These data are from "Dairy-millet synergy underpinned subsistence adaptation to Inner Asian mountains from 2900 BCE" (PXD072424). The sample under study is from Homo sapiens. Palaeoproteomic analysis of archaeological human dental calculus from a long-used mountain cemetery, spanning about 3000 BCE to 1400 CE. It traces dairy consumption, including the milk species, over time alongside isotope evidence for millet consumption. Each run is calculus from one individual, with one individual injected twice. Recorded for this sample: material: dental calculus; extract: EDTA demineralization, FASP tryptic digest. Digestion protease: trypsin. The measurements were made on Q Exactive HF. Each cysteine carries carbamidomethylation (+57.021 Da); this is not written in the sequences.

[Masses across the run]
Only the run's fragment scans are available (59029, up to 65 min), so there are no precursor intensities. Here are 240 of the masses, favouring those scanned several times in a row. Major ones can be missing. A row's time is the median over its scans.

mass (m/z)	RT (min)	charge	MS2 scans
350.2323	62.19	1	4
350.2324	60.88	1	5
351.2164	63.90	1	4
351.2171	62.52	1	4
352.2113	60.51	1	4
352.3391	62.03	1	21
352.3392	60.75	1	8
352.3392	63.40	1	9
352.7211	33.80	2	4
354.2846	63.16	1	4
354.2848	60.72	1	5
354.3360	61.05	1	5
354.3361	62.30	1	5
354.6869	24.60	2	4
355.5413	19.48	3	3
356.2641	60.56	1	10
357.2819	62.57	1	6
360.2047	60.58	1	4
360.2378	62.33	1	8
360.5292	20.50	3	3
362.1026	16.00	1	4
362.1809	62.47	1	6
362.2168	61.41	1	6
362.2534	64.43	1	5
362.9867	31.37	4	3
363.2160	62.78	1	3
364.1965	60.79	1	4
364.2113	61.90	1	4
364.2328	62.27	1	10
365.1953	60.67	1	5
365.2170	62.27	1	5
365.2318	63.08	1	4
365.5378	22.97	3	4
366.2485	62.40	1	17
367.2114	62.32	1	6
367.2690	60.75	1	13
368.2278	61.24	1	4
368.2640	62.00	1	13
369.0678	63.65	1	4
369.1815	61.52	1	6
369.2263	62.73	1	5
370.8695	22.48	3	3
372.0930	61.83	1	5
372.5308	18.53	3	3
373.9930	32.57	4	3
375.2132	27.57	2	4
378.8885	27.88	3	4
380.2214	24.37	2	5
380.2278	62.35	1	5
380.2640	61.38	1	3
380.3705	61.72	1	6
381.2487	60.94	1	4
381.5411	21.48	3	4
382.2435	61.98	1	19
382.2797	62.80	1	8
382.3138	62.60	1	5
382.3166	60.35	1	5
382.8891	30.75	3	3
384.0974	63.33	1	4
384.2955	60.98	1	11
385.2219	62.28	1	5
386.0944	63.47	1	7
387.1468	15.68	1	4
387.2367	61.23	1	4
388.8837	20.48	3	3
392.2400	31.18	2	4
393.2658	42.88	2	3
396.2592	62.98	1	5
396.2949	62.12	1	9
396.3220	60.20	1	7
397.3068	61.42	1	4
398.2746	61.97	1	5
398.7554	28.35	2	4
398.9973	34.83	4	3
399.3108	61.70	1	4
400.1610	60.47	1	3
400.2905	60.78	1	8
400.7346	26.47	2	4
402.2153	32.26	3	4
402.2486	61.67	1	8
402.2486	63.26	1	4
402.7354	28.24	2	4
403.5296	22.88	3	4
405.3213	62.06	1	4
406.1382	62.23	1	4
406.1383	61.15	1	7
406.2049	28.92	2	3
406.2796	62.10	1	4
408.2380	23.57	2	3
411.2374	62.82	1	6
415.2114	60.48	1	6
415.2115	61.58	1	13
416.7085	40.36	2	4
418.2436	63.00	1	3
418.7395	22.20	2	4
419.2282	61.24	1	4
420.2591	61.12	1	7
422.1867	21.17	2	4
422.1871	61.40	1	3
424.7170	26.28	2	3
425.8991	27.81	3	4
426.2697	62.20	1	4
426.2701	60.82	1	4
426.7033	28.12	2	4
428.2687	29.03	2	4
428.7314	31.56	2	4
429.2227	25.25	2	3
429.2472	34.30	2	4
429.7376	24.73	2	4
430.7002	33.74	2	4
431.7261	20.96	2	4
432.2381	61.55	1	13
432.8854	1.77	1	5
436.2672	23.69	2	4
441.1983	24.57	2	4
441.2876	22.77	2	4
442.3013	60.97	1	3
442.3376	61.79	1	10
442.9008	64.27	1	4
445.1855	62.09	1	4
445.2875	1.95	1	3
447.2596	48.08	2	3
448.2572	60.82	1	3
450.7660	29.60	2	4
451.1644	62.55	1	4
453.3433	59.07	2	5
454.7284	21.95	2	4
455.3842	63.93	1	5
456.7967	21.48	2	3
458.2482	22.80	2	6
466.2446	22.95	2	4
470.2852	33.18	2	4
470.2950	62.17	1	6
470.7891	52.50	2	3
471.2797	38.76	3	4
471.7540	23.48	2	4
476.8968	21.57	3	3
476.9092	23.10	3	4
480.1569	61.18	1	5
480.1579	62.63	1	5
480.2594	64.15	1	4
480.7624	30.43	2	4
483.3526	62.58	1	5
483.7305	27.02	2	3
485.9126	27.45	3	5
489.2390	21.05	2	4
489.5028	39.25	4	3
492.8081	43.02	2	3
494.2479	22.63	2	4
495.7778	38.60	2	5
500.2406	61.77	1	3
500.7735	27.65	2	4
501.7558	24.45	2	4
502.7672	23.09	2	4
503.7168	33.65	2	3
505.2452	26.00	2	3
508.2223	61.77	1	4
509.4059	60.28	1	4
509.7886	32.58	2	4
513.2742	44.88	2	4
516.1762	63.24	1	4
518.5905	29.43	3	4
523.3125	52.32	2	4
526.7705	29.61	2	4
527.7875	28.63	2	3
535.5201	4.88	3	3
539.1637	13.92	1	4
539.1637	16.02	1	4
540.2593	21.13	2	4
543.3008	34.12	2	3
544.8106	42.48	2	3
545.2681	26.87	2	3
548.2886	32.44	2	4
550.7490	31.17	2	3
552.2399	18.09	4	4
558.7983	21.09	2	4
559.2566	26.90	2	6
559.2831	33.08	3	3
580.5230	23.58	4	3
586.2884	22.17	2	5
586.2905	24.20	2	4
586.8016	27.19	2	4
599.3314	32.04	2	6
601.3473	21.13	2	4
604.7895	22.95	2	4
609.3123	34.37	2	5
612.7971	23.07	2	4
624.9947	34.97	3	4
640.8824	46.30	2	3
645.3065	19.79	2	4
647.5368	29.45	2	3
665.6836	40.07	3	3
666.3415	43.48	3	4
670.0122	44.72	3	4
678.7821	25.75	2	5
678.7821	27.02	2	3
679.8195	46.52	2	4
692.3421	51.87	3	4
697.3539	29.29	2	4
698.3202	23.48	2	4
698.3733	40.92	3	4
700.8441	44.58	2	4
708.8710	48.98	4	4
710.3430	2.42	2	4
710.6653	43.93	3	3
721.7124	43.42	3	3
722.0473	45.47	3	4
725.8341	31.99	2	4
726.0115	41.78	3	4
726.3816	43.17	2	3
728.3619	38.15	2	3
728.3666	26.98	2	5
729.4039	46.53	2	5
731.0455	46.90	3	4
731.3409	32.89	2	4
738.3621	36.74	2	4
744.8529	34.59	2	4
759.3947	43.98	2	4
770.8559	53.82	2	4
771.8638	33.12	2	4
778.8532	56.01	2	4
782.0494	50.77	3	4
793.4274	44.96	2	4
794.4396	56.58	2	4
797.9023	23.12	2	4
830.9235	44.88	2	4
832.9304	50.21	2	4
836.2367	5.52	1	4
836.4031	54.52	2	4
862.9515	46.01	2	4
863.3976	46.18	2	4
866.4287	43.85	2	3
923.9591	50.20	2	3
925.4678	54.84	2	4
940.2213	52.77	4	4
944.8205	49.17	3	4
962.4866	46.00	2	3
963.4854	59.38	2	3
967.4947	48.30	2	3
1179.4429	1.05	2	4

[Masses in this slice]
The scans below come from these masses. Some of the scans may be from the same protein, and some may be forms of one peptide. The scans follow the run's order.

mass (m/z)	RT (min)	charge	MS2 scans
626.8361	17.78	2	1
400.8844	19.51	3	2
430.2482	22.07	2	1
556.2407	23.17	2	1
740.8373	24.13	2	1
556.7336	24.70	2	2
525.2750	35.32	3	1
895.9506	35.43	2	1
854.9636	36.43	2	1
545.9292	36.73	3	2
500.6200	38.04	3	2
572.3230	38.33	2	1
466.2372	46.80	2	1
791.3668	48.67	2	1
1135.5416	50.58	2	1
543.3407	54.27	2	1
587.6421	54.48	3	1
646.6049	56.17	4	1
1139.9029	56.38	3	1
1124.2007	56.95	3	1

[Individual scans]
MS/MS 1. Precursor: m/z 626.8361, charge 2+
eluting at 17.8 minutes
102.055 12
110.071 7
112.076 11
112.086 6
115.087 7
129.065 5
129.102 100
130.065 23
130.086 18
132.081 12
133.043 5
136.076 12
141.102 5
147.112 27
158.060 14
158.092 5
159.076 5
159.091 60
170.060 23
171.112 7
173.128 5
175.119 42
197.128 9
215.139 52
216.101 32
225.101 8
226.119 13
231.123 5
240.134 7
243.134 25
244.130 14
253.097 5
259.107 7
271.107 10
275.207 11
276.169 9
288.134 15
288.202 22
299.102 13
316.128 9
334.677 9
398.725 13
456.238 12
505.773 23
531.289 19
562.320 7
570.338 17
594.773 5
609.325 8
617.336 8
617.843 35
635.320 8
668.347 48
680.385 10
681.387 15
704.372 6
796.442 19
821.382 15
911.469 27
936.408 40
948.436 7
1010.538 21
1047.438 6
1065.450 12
Peak annotations: 175.12 y1 +R; 288.20 y2 +L; 531.29 y4 +NE; 668.35 y5 +H; 334.68 y5(2+); 796.44 y6 +K; 398.73 y6(2+); 911.47 y7 +N[Deamidated]; 456.24 y7(2+); 1010.54 y8 +V; 505.77 y8(2+); 562.32 y9(2+) +I; 243.13 b2 +EI; 158.09 y1-17; 704.37 b6-18; 948.44 b8-17; 102.06 a1; 215.14 a2; 110.07 imm H; 112.09 imm R-17
Interpretation: EIVN[Deamidated]KHNELR
Estimated probability: 99%
From: Cysteine-rich secretory protein 3 (CRISP3, P54108) (or a close relative)

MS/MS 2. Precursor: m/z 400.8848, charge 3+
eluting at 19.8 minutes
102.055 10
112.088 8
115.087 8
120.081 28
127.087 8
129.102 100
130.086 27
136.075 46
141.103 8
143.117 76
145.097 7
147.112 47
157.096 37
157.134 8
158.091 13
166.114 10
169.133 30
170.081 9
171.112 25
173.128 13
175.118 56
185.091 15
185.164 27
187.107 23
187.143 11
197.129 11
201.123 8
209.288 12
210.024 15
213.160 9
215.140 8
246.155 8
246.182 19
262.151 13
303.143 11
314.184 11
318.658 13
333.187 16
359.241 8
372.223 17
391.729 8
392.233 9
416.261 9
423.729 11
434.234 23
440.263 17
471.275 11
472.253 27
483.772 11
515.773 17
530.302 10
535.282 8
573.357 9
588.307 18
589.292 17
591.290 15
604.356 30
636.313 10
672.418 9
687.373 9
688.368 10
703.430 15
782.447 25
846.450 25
Peak annotations: 147.11 y1 +K; 846.45 y7; 423.73 y7(2+); 472.25 y8(2+) +P; 515.77 y9(2+) +S; 171.11 b2 +AV; 129.10 y1-18; 130.09 y1-17; 782.45 y7-64; 391.73 y7-64(2+); 483.77 y9-64(2+); 434.23 b5-18; 143.12 a2; 112.09 imm R-17
Interpretation: AVSPPARN[Deamidated]M[Oxidation]LK
Estimated probability: 50%
Alternative assignments: AVSPP[Oxidation]ARN[Deamidated]MLK (10%)
Same sequence; the site is what is uncertain.
From: Cysteine-rich secretory protein 3 (CRISP3, P54108), if the peptide is right

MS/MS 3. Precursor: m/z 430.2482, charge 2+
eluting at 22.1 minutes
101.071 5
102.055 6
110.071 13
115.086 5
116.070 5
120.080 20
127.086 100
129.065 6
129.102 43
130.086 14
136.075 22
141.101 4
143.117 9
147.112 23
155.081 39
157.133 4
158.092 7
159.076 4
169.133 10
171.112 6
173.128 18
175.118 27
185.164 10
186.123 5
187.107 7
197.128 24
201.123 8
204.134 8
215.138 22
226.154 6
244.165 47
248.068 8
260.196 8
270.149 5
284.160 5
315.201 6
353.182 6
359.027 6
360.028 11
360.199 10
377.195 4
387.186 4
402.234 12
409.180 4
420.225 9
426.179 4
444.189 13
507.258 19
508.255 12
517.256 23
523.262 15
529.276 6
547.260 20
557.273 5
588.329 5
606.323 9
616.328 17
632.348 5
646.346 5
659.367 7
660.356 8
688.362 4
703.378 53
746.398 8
Peak annotations: none
Interpretation: none found

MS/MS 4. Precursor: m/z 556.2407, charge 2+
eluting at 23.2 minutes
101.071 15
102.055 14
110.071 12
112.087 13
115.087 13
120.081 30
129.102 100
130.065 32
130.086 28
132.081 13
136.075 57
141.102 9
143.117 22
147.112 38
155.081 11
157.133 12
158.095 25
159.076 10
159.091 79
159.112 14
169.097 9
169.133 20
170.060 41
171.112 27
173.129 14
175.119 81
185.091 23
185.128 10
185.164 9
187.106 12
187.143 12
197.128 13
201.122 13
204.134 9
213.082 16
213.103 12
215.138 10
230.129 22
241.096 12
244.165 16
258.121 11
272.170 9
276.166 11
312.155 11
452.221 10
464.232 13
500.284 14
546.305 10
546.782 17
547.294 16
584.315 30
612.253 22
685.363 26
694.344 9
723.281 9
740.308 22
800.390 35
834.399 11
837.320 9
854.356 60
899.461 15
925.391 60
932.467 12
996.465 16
Peak annotations: 175.12 y1 +R; 452.22 y3 +NY; 612.25 y4 +C; 740.31 y5 +Q; 854.36 y6 +N; 925.39 y7 +A; 258.12 b2 +WA; 158.10 y1-17; 723.28 y5-17; 837.32 y6-17; 230.13 a2; 101.07 imm Q; 112.09 imm R-17; 136.08 imm Y; 159.09 imm W
Interpretation: WANQCNYR
Estimated probability: 99%
From: Cysteine-rich secretory protein 3 (CRISP3, P54108)

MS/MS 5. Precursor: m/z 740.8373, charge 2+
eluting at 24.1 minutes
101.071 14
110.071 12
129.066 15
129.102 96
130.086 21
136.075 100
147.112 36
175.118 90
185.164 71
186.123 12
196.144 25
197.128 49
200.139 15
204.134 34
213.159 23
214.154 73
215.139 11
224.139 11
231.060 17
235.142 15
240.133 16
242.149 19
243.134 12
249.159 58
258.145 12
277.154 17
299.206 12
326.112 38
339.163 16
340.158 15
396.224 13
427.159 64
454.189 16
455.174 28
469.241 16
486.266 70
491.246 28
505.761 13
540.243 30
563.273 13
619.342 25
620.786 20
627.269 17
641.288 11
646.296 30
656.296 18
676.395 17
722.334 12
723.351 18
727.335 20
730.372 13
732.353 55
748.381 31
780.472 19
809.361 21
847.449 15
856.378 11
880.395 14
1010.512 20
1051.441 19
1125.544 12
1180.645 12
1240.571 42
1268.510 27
Peak annotations: 147.11 y1 +K; 486.27 y4 +PNQ; 646.30 y5 +C; 809.36 y6 +Y; 880.40 y7 +A; 1268.51 y11; 213.16 b2 +LV; 129.10 y1-18; 130.09 y1-17; 258.15 y2-17; 469.24 y4-17; 185.16 a2; 340.16 int(PNQ); 101.07 imm Q; 136.08 imm Y
Interpretation: LVGCGNAYCPNQK
Estimated probability: 99%
From: Cysteine-rich secretory protein 3 (CRISP3, P54108)

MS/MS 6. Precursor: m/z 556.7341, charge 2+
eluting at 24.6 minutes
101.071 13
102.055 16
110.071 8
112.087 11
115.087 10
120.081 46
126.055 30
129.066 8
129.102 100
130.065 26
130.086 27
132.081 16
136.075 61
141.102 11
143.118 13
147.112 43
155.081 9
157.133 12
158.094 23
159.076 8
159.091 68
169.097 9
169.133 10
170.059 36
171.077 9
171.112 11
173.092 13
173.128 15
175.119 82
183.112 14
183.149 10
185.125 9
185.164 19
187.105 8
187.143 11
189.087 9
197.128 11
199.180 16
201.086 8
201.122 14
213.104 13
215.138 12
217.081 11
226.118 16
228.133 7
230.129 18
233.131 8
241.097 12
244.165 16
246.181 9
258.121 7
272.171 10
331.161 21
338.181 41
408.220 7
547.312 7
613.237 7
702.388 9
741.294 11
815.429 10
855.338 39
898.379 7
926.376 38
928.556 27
Against scan 4, this peptide measures about 0.99 Da heavier. The peaks in common include scan 4's b2 and y1. Shifted by that mass: that scan's y4 to 613.24, y5 to 741.29, y6 to 855.34, y7 to 926.38.
Peak annotations: 175.12 y1 +R; 338.18 y2 +Y; 613.24 y4 +CN[Deamidated]; 741.29 y5 +Q; 855.34 y6 +N; 926.38 y7 +A; 258.12 b2 +WA; 158.09 y1-17; 230.13 a2; 101.07 imm Q; 112.09 imm R-17; 136.08 imm Y; 159.09 imm W
Interpretation: WANQCN[Deamidated]YR
Estimated probability: 98%
From: Cysteine-rich secretory protein 3 (CRISP3, P54108)

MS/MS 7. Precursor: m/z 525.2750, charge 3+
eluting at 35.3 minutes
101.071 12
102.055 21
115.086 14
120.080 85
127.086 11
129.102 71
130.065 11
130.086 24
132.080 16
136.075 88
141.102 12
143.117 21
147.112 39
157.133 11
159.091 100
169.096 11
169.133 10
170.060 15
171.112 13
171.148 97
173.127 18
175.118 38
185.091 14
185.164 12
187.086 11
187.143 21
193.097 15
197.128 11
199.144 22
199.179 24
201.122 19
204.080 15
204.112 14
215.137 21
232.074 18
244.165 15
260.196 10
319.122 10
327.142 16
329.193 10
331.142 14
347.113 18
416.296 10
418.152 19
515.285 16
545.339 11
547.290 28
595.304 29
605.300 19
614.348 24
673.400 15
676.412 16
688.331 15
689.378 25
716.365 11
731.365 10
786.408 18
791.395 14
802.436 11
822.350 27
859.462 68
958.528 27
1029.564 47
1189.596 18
Peak annotations: 147.11 y1 +K; 416.30 y3 +LR; 545.34 y4 +E; 673.40 y5 +Q; 802.44 y6 +E; 859.46 y7 +G; 958.53 y8 +V; 1029.56 y9 +A; 515.29 y9(2+); 1189.60 y10 +C; 595.30 y10(2+); 688.33 y11(2+) +W; 199.14 b2 +VV; 129.10 y1-18; 130.09 y1-17; 171.15 a2; 331.14 int(CAV); 418.15 int(WCA); 101.07 imm Q; 102.06 imm E; 159.09 imm W
Interpretation: VVWCAVGEQELRK
Estimated probability: 98%
From: Lactotransferrin (LTF, P02788)

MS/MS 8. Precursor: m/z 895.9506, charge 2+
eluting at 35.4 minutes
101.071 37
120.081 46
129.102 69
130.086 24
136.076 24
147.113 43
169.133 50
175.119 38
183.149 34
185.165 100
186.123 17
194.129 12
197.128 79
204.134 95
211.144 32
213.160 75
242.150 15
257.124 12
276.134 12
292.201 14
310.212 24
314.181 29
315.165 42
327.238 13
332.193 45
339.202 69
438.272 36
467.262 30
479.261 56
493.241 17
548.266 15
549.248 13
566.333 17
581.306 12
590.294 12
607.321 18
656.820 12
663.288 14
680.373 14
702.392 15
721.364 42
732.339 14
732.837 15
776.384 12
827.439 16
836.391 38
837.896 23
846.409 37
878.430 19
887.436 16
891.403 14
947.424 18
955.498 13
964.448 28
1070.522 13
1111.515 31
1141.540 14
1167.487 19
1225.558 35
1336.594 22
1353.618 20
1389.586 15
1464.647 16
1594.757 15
Peak annotations: 147.11 y1 +K; 204.13 y2 +G; 332.19 y3 +Q; 479.26 y4 +F; 607.32 y5 +Q; 721.36 y6 +N; 836.39 y7 +D; 964.45 y8 +Q; 1111.52 y9 +F; 1225.56 y10 +N; 1353.62 y11 +Q; 1594.76 y13 +LQ; 846.41 y14(2+) +P; 197.13 b2 +VP; 310.21 b3 +L; 438.27 b4 +Q; 566.33 b5 +Q; 680.37 b6 +N; 827.44 b7 +F; 955.50 b8 +Q; 1070.52 b9 +D; 129.10 y1-18; 130.09 y1-17; 186.12 y2-18; 314.18 y3-18; 315.17 y3-17; 590.29 y5-17; 947.42 y8-17; 1336.59 y11-17; 1464.65 y12-17; 732.34 y12-18(2+); 837.90 y14-17(2+); 292.20 b3-18; 169.13 a2; 887.44 precursor-17(2+); 183.15 int(PL-28); 211.14 int(PL); 242.15 int(LQ); 257.12 int(QQ); 276.13 int(FQ); 339.20 int(PLQ); 467.26 int(PLQQ); 581.31 int(PLQQN); 101.07 imm Q; 120.08 imm F; 732.84 y12-18(2+) M+1
Interpretation: VPLQQNFQDNQFQGK
Estimated probability: 99%
From: Neutrophil gelatinase-associated lipocalin (LCN2, P80188)

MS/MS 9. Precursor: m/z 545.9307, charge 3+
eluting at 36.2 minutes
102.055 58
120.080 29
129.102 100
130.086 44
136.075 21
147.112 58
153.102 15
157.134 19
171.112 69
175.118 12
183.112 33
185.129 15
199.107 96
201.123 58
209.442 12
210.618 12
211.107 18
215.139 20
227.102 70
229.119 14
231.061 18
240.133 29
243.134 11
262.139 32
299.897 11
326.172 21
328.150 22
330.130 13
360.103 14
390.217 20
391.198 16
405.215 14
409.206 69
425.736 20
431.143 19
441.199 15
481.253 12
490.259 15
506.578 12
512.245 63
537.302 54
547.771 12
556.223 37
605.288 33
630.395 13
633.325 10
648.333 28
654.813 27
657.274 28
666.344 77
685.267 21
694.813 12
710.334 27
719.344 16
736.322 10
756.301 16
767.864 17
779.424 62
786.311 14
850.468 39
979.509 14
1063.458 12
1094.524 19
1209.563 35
Peak annotations: 147.11 y1 +K; 262.14 y2 +D; 409.21 y3 +F; 537.30 y4 +K; 666.34 y5 +E; 779.42 y6 +L; 390.22 y6(2+); 850.47 y7 +A; 425.74 y7(2+); 979.51 y8 +E; 490.26 y8(2+); 1094.52 y9 +D; 547.77 y9(2+); 1209.56 y10 +D; 605.29 y10(2+); 654.81 y11(2+) +V; 719.34 y12(2+) +E; 767.86 y13(2+) +P; 512.25 y13(3+); 199.11 b2 +TP; 328.15 b3 +E; 657.27 b6 +VDD; 786.31 b7 +E; 129.10 y1-18; 130.09 y1-17; 391.20 y3-18; 648.33 y5-18; 481.25 y8-18(2+); 710.33 y12-18(2+); 736.32 b13-18(2+); 171.11 a2; 157.13 int(AL-28); 185.13 int(AL); 201.12 int(EV-28); 211.11 int(EV-18); 215.14 int(LE-28); 227.10 int(PE); 229.12 int(EV); 231.06 int(DD); 243.13 int(LE); 326.17 int(PEV); 330.13 int(VDD); 360.10 int(DDE); 405.22 int(EKF); 431.14 int(DDEA); 441.20 int(PEVD); 556.22 int(PEVDD); 685.27 int(PEVDDE); 102.06 imm E; 120.08 imm F
Interpretation: TPEVDDEALEKFDK
Estimated probability: 99%
From: Beta-lactoglobulin (LGB, P02754, Bos taurus), a common contaminant

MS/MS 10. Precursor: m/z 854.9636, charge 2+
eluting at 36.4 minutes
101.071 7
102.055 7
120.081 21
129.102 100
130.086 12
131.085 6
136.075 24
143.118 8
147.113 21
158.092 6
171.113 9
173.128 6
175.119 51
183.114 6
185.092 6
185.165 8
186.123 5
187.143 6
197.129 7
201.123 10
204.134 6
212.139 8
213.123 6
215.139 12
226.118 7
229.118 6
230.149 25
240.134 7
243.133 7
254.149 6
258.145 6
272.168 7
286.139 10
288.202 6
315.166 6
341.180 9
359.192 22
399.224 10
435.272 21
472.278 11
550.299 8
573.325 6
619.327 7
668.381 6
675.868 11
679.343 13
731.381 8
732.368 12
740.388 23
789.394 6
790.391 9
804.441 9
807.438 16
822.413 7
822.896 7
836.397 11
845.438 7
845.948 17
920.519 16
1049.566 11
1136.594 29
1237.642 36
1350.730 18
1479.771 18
Peak annotations: 175.12 y1 +R; 288.20 y2 +I; 435.27 y3 +F; 550.30 y4 +N[Deamidated]; 679.34 y5 +E; 807.44 y6 +K; 920.52 y7 +L; 1049.57 y8 +E; 1136.59 y9 +S; 1237.64 y10 +T; 619.33 y10(2+); 1350.73 y11 +L; 675.87 y11(2+); 1479.77 y12 +E; 740.39 y12(2+); 804.44 y13(2+) +K; 230.15 b2 +TK; 359.19 b3 +E; 472.28 b4 +L; 573.33 b5 +T; 789.39 b7 +SE; 158.09 y1-17; 731.38 y12-18(2+); 212.14 b2-18; 213.12 b2-17; 341.18 b3-18; 845.95 precursor-18(2+); 187.14 int(LT-28); 197.13 int(LT-18); 215.14 int(LT); 240.13 int(KE-18); 243.13 int(EL); 258.15 int(KE); 102.06 imm E; 120.08 imm F
Interpretation: TKELTSELKEN[Deamidated]FIR
Estimated probability: 99%
From: Neutrophil gelatinase-associated lipocalin (LCN2, P80188)

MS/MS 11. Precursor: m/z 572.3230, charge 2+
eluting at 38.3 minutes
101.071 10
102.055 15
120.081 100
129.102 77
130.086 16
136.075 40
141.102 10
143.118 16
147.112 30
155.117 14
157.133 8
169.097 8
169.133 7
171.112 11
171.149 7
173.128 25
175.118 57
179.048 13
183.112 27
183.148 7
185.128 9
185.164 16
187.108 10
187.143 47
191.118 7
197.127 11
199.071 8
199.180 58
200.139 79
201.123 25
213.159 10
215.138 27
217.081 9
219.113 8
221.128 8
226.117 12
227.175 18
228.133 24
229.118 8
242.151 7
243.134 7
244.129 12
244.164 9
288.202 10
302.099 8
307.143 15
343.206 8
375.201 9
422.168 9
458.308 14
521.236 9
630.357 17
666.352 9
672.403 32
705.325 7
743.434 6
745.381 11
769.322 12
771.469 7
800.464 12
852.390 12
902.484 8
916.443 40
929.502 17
Peak annotations: 175.12 y1 +R; 672.40 y6; 800.46 y7 +Q; 929.50 y8 +E; 215.14 b2 +TL; 197.13 b2-18; 187.14 a2; 101.07 imm Q; 102.06 imm E
Interpretation: TLEQALQ[Deamidated]LAR
Estimated probability: 60%
From: Dystonin (DST, Q03001), if the peptide is right

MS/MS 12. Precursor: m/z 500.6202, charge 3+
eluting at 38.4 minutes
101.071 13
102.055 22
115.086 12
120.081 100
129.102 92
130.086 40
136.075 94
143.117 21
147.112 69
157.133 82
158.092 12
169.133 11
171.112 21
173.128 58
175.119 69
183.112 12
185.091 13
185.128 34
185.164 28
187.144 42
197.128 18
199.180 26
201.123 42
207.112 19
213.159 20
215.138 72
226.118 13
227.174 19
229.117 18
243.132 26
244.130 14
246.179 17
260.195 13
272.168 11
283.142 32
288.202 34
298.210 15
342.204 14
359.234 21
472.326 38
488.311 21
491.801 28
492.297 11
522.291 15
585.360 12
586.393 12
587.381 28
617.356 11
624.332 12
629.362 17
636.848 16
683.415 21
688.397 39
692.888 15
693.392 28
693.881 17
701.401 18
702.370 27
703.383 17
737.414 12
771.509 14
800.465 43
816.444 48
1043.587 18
Peak annotations: 175.12 y1 +R; 288.20 y2 +I; 359.23 y3 +A; 472.33 y4 +L; 800.47 y7 +N[Deamidated]NV; 1043.59 y9 +DK; 522.29 y9(2+); 629.36 y11(2+) +TL; 693.88 y12(2+) +E; 243.13 b2 +LE; 158.09 y1-17; 215.14 a2; 298.21 int(LAI); 102.06 imm E
Interpretation: LETLDKN[Deamidated]NVLAIR
Estimated probability: 60%
Alternative assignments: LETLDKNN[Deamidated]VLAIR (35%)
Same sequence; the site is what is uncertain.
From: Olfactomedin-4 (OLFM4, Q6UX06)

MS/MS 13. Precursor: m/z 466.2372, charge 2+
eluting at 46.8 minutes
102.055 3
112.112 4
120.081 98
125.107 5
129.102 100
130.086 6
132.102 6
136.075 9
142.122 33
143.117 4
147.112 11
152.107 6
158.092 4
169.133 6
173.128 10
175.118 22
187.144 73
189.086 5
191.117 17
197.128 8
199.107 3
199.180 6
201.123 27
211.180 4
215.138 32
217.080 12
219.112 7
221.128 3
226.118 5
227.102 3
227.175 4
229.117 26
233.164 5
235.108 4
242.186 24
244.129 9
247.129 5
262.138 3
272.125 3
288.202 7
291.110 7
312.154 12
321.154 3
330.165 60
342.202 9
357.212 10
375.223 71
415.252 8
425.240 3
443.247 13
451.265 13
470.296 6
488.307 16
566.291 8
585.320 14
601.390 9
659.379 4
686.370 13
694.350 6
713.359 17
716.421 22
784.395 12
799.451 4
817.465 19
Peak annotations: 175.12 y1 +R; 451.27 y3 +LY; 566.29 y4 +N[Deamidated]; 713.36 y5 +F; 784.40 y6 +A; 219.11 b2 +FA; 158.09 y1-17; 321.15 y2-17; 191.12 a2; 120.08 imm F; 136.08 imm Y
Interpretation: FAFN[Deamidated]LYR
Estimated probability: 90%
From: Thyroxine-binding globulin (SERPINA7, P05543) (or a close relative)

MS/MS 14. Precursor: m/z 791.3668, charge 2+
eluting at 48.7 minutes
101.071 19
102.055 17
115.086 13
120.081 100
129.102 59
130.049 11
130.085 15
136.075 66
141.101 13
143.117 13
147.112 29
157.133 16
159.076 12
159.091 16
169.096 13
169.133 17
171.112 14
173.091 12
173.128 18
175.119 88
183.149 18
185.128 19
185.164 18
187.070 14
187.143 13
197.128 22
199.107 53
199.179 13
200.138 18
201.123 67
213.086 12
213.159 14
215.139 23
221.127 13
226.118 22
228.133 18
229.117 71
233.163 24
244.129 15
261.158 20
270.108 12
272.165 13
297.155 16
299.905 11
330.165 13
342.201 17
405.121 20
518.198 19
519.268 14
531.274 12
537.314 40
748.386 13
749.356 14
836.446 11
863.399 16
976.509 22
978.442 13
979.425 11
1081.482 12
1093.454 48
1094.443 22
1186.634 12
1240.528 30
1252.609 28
Peak annotations: 175.12 y1 +R; 519.27 y4 +CLA; 749.36 y6 +TE; 863.40 y7 +N; 978.44 y8 +D; 1093.45 y9 +N[Deamidated]; 1240.53 y10 +F; 229.12 b2 +N[Deamidated]L; 342.20 b3 +L; 201.12 a2; 102.06 imm E; 120.08 imm F
Interpretation: N[Deamidated]LLFN[Deamidated]DNTECLAR
Estimated probability: 95%
From: Lactotransferrin (LTF, P02788)

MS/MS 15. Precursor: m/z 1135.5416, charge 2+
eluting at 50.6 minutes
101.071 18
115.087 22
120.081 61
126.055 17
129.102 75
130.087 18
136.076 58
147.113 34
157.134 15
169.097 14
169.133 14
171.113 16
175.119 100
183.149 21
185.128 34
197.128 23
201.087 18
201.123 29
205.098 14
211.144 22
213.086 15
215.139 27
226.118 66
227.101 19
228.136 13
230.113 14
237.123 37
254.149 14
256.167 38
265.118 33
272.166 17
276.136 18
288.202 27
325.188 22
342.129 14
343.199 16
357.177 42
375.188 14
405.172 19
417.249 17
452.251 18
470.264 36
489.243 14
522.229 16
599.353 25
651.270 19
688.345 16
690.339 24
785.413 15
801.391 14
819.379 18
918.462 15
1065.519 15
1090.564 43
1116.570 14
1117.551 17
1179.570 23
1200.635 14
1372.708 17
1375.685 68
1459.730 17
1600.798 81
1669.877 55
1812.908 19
Peak annotations: 175.12 y1 +R; 288.20 y2 +I; 417.25 y3 +Q[Deamidated]; 690.34 y6 +ASD; 819.38 y7 +E; 918.46 y8 +V; 1065.52 y9 +F; 1179.57 y10 +N; 1375.69 y12 +PV; 688.35 y12(2+); 1600.80 y14 +PQ; 265.12 b2 +TY; 522.23 b5-18; 651.27 b6-18; 237.12 a2; 276.14 int(FGA); 325.19 int(QPV); 101.07 imm Q; 120.08 imm F; 136.08 imm Y
Interpretation: TYFGAEPQPVNFVEASDQ[Deamidated]IR selected as M+1
Estimated probability: 90%
From: Serpin B10 (SERPINB10, P48595)

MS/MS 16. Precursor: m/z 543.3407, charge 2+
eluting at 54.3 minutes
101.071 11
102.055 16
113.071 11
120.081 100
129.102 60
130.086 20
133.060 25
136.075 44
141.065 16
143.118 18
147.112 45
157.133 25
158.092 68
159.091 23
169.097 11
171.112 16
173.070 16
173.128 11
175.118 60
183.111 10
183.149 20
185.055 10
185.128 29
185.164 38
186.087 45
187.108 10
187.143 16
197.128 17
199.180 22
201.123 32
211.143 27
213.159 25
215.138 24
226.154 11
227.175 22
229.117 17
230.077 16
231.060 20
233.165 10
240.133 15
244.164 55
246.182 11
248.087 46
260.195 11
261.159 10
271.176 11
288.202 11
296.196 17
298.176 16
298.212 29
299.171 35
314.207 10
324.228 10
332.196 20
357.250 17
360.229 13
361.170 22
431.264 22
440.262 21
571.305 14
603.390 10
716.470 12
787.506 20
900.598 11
Peak annotations: 147.11 y1 +K; 244.16 y2 +P; 357.25 y3 +L; 603.39 y5 +FV; 716.47 y6 +L; 787.51 y7 +A; 900.60 y8 +L; 186.09 b2 +NA; 299.17 b3 +L; 129.10 y1-18; 130.09 y1-17; 226.15 y2-18; 158.09 a2; 271.18 a3; 298.21 int(LAL); 332.20 int(ALF); 360.23 int(LFV); 431.26 int(ALFV); 120.08 imm F
Interpretation: NALALFVLPK
Estimated probability: 99%
From: Thyroxine-binding globulin (SERPINA7, P05543)

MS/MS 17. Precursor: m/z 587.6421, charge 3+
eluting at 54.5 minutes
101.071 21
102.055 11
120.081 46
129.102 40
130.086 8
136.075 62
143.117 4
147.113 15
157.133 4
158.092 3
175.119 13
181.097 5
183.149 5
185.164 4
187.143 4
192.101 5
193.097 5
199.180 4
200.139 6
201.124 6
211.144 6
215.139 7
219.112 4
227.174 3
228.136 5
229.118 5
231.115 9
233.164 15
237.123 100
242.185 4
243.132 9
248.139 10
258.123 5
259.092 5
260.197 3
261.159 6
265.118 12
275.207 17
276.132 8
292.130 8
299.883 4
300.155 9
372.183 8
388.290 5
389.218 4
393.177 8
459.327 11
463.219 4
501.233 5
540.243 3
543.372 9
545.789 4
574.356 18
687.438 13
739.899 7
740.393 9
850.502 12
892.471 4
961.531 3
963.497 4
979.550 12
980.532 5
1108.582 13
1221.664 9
Peak annotations: 147.11 y1 +K; 275.21 y2 +K; 388.29 y3 +I; 459.33 y4 +A; 574.36 y5 +D; 687.44 y6 +L; 850.50 y7 +Y; 979.55 y8 +E; 1108.58 y9 +Q[Deamidated]; 1221.66 y10 +L; 265.12 b2 +TY; 393.18 b3 +Q; 540.24 b4 +F; 129.10 y1-18; 130.09 y1-17; 961.53 y8-18; 545.79 y9-18(2+); 739.90 y12-18(2+); 740.39 y12-17(2+); 237.12 a2; 201.12 int(LD-28); 215.14 int(LQ[Deamidated]-28); 229.12 int(LD); 233.16 int(FL-28); 242.19 int(IK); 243.13 int(LQ[Deamidated]); 248.14 int(QF-28); 259.09 int(Q[Deamidated]E); 261.16 int(FL); 276.13 int(QF); 292.13 int(YQ); 300.16 int(LDA); 389.22 int(QFL); 463.22 int(YLDA); 101.07 imm Q; 102.06 imm E; 120.08 imm F; 136.08 imm Y
Interpretation: TYQFLQ[Deamidated]EYLDAIKK
Estimated probability: 99%
From: Serpin B4 (SERPINB4, P48594)

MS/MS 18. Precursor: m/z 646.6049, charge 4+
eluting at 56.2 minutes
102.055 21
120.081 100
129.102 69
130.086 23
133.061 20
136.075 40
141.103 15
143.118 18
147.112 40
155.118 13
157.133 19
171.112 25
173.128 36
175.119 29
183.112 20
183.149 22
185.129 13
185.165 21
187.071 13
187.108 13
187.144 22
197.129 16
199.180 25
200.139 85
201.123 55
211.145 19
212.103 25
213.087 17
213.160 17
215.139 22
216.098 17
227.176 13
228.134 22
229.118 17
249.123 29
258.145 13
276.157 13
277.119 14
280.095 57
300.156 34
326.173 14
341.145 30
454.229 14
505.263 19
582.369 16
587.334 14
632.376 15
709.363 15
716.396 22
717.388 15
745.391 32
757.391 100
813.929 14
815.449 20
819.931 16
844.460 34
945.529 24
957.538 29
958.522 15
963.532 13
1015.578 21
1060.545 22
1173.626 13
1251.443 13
Peak annotations: 147.11 y1 +K; 276.16 y2 +E; 945.53 y8; 1060.55 y9 +D; 1173.63 y10 +I; 757.39 y13(2+) +PNE; 505.26 y13(3+); 813.93 y14(2+) +L; 745.39 b7; 844.46 b8 +V; 957.54 b9 +L; 819.93 b15(2+); 129.10 y1-18; 130.09 y1-17; 258.15 y2-18; 300.16 int(GLQ[Deamidated]); 341.15 int(PNE); 454.23 int(LPNE); 102.06 imm E
Interpretation: GKDLSMIVLLPNEIDGLQ[Deamidated]KLEEK
Estimated probability: 80%
From: Serpin B4 (SERPINB4, P48594) (or a close relative), if the peptide is right

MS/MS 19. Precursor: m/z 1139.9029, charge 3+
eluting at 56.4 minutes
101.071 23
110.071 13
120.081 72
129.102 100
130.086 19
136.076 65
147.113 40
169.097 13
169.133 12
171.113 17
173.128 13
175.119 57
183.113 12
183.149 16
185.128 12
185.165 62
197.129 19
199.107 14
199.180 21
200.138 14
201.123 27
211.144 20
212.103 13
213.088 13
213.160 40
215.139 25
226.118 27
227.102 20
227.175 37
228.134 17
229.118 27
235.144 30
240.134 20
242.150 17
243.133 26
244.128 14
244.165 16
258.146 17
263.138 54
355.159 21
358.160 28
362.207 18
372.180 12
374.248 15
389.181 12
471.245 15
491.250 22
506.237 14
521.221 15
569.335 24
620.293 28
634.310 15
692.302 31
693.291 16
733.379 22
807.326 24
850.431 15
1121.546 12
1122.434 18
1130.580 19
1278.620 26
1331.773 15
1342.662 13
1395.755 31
Peak annotations: 147.11 y1 +K; 506.24 y4 +CAQ; 692.30 y6 +GE; 807.33 y7 +N[Deamidated]; 1278.62 y22(2+); 1342.66 y23(2+) +K; 263.14 b2 +VY; 362.21 b3 +V; 491.25 b4 +E; 620.29 b5 +E; 733.38 b6 +L; 850.43 b15(2+); 129.10 y1-18; 130.09 y1-17; 258.15 y2-17; 235.14 a2; 358.16 int(VEE); 471.25 int(VEEL); 521.22 int(YVEE); 101.07 imm Q; 136.08 imm Y
Interpretation: VYVEELKPTPEGDLEILLQKWEN[Deamidated]GECAQK selected as M+1
Estimated probability: 90%
From: Beta-lactoglobulin (LGB, P02754, Bos taurus), a common contaminant

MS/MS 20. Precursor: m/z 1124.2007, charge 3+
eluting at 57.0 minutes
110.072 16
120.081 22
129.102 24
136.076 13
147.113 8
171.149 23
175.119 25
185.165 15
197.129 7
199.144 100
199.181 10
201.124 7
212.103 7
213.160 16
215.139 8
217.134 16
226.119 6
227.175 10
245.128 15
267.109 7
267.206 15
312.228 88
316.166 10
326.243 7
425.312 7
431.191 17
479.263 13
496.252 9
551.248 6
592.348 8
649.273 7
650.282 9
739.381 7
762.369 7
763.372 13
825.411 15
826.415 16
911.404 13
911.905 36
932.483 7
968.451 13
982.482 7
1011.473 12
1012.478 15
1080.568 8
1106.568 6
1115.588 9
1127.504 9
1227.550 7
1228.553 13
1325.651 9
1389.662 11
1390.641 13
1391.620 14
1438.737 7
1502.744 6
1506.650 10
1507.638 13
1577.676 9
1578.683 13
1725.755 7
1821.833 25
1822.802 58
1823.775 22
Peak annotations: 175.12 y1 +R; 1389.66 y11; 1502.74 y12 +L; 213.16 b2 +VI; 479.26 b4 +EH; 592.35 b5 +I; 739.38 b6 +M[Oxidation]; 1438.74 y12-64; 982.48 b17-18(2+); 185.17 a2; 110.07 imm H; 120.08 imm F
Interpretation: VIEHIM[Oxidation]EDLDTNADKQLSFEEFIM[Oxidation]LMAR
Estimated probability: 60%
Alternative assignments: VIEHIM[Oxidation]EDLDTNADKQLSFEEFIMLM[Oxidation]AR (30%)
Same sequence; the site is what is uncertain.
From: Protein S100-A9 (S100A9, P06702)

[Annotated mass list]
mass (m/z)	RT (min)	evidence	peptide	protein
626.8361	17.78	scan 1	EIVN[Deamidated]KHNELR	CRISP3 (or a close relative)
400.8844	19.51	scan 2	AVSPPARN[Deamidated]M[Oxidation]LK (uncertain)	CRISP3, if the peptide is right
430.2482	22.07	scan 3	unassigned	-
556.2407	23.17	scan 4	WANQCNYR	CRISP3
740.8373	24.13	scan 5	LVGCGNAYCPNQK	CRISP3
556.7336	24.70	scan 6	WANQCN[Deamidated]YR	CRISP3
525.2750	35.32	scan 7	VVWCAVGEQELRK	LTF
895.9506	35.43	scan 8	VPLQQNFQDNQFQGK	LCN2
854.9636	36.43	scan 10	TKELTSELKEN[Deamidated]FIR	LCN2
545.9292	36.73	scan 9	TPEVDDEALEKFDK	LGB of Bos taurus, a contaminant
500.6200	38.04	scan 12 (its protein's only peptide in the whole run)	LETLDKN[Deamidated]NVLAIR (site uncertain)	OLFM4 (rests on one peptide)
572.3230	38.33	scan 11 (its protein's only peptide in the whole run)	TLEQALQ[Deamidated]LAR (uncertain)	DST, if the peptide is right (rests on one peptide)
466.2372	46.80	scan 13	FAFN[Deamidated]LYR	SERPINA7 (or a close relative)
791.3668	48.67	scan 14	N[Deamidated]LLFN[Deamidated]DNTECLAR	LTF
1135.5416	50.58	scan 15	TYFGAEPQPVNFVEASDQ[Deamidated]IR selected as M+1	SERPINB10
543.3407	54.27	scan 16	NALALFVLPK	SERPINA7
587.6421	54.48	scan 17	TYQFLQ[Deamidated]EYLDAIKK	SERPINB4
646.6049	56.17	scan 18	GKDLSMIVLLPNEIDGLQ[Deamidated]KLEEK (uncertain)	SERPINB4 (or a close relative), if the peptide is right
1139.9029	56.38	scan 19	VYVEELKPTPEGDLEILLQKWEN[Deamidated]GECAQK selected as M+1	LGB of Bos taurus, a contaminant
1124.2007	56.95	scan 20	VIEHIM[Oxidation]EDLDTNADKQLSFEEFIM[Oxidation]LMAR (site uncertain)	S100A9

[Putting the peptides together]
- Scans 1, 4, 5 and 6: 3 peptides of Cysteine-rich secretory protein 3 (CRISP3, P54108). These scans cover residues 41-50, 76-83 and 149-161 of its 245 residues. 1 of the peptides could also come from a close relative. Scan 2 may belong here too.
- Scans 7 and 14: 2 peptides of Lactotransferrin (LTF, P02788). These scans cover residues 364-376 and 659-671 of its 710 residues.
- Scans 8 and 10: 2 peptides of Neutrophil gelatinase-associated lipocalin (LCN2, P80188). These scans cover residues 36-50 and 161-174 of its 198 residues.
- Scans 9 and 19: 2 peptides of Beta-lactoglobulin (LGB, P02754, Bos taurus), a common contaminant. These scans cover residues 57-85 and 141-154 of its 178 residues.
- Scans 13 and 16: 2 peptides of Thyroxine-binding globulin (SERPINA7, P05543). These scans cover residues 49-55 and 264-273 of its 415 residues. 1 of the peptides could also come from a close relative.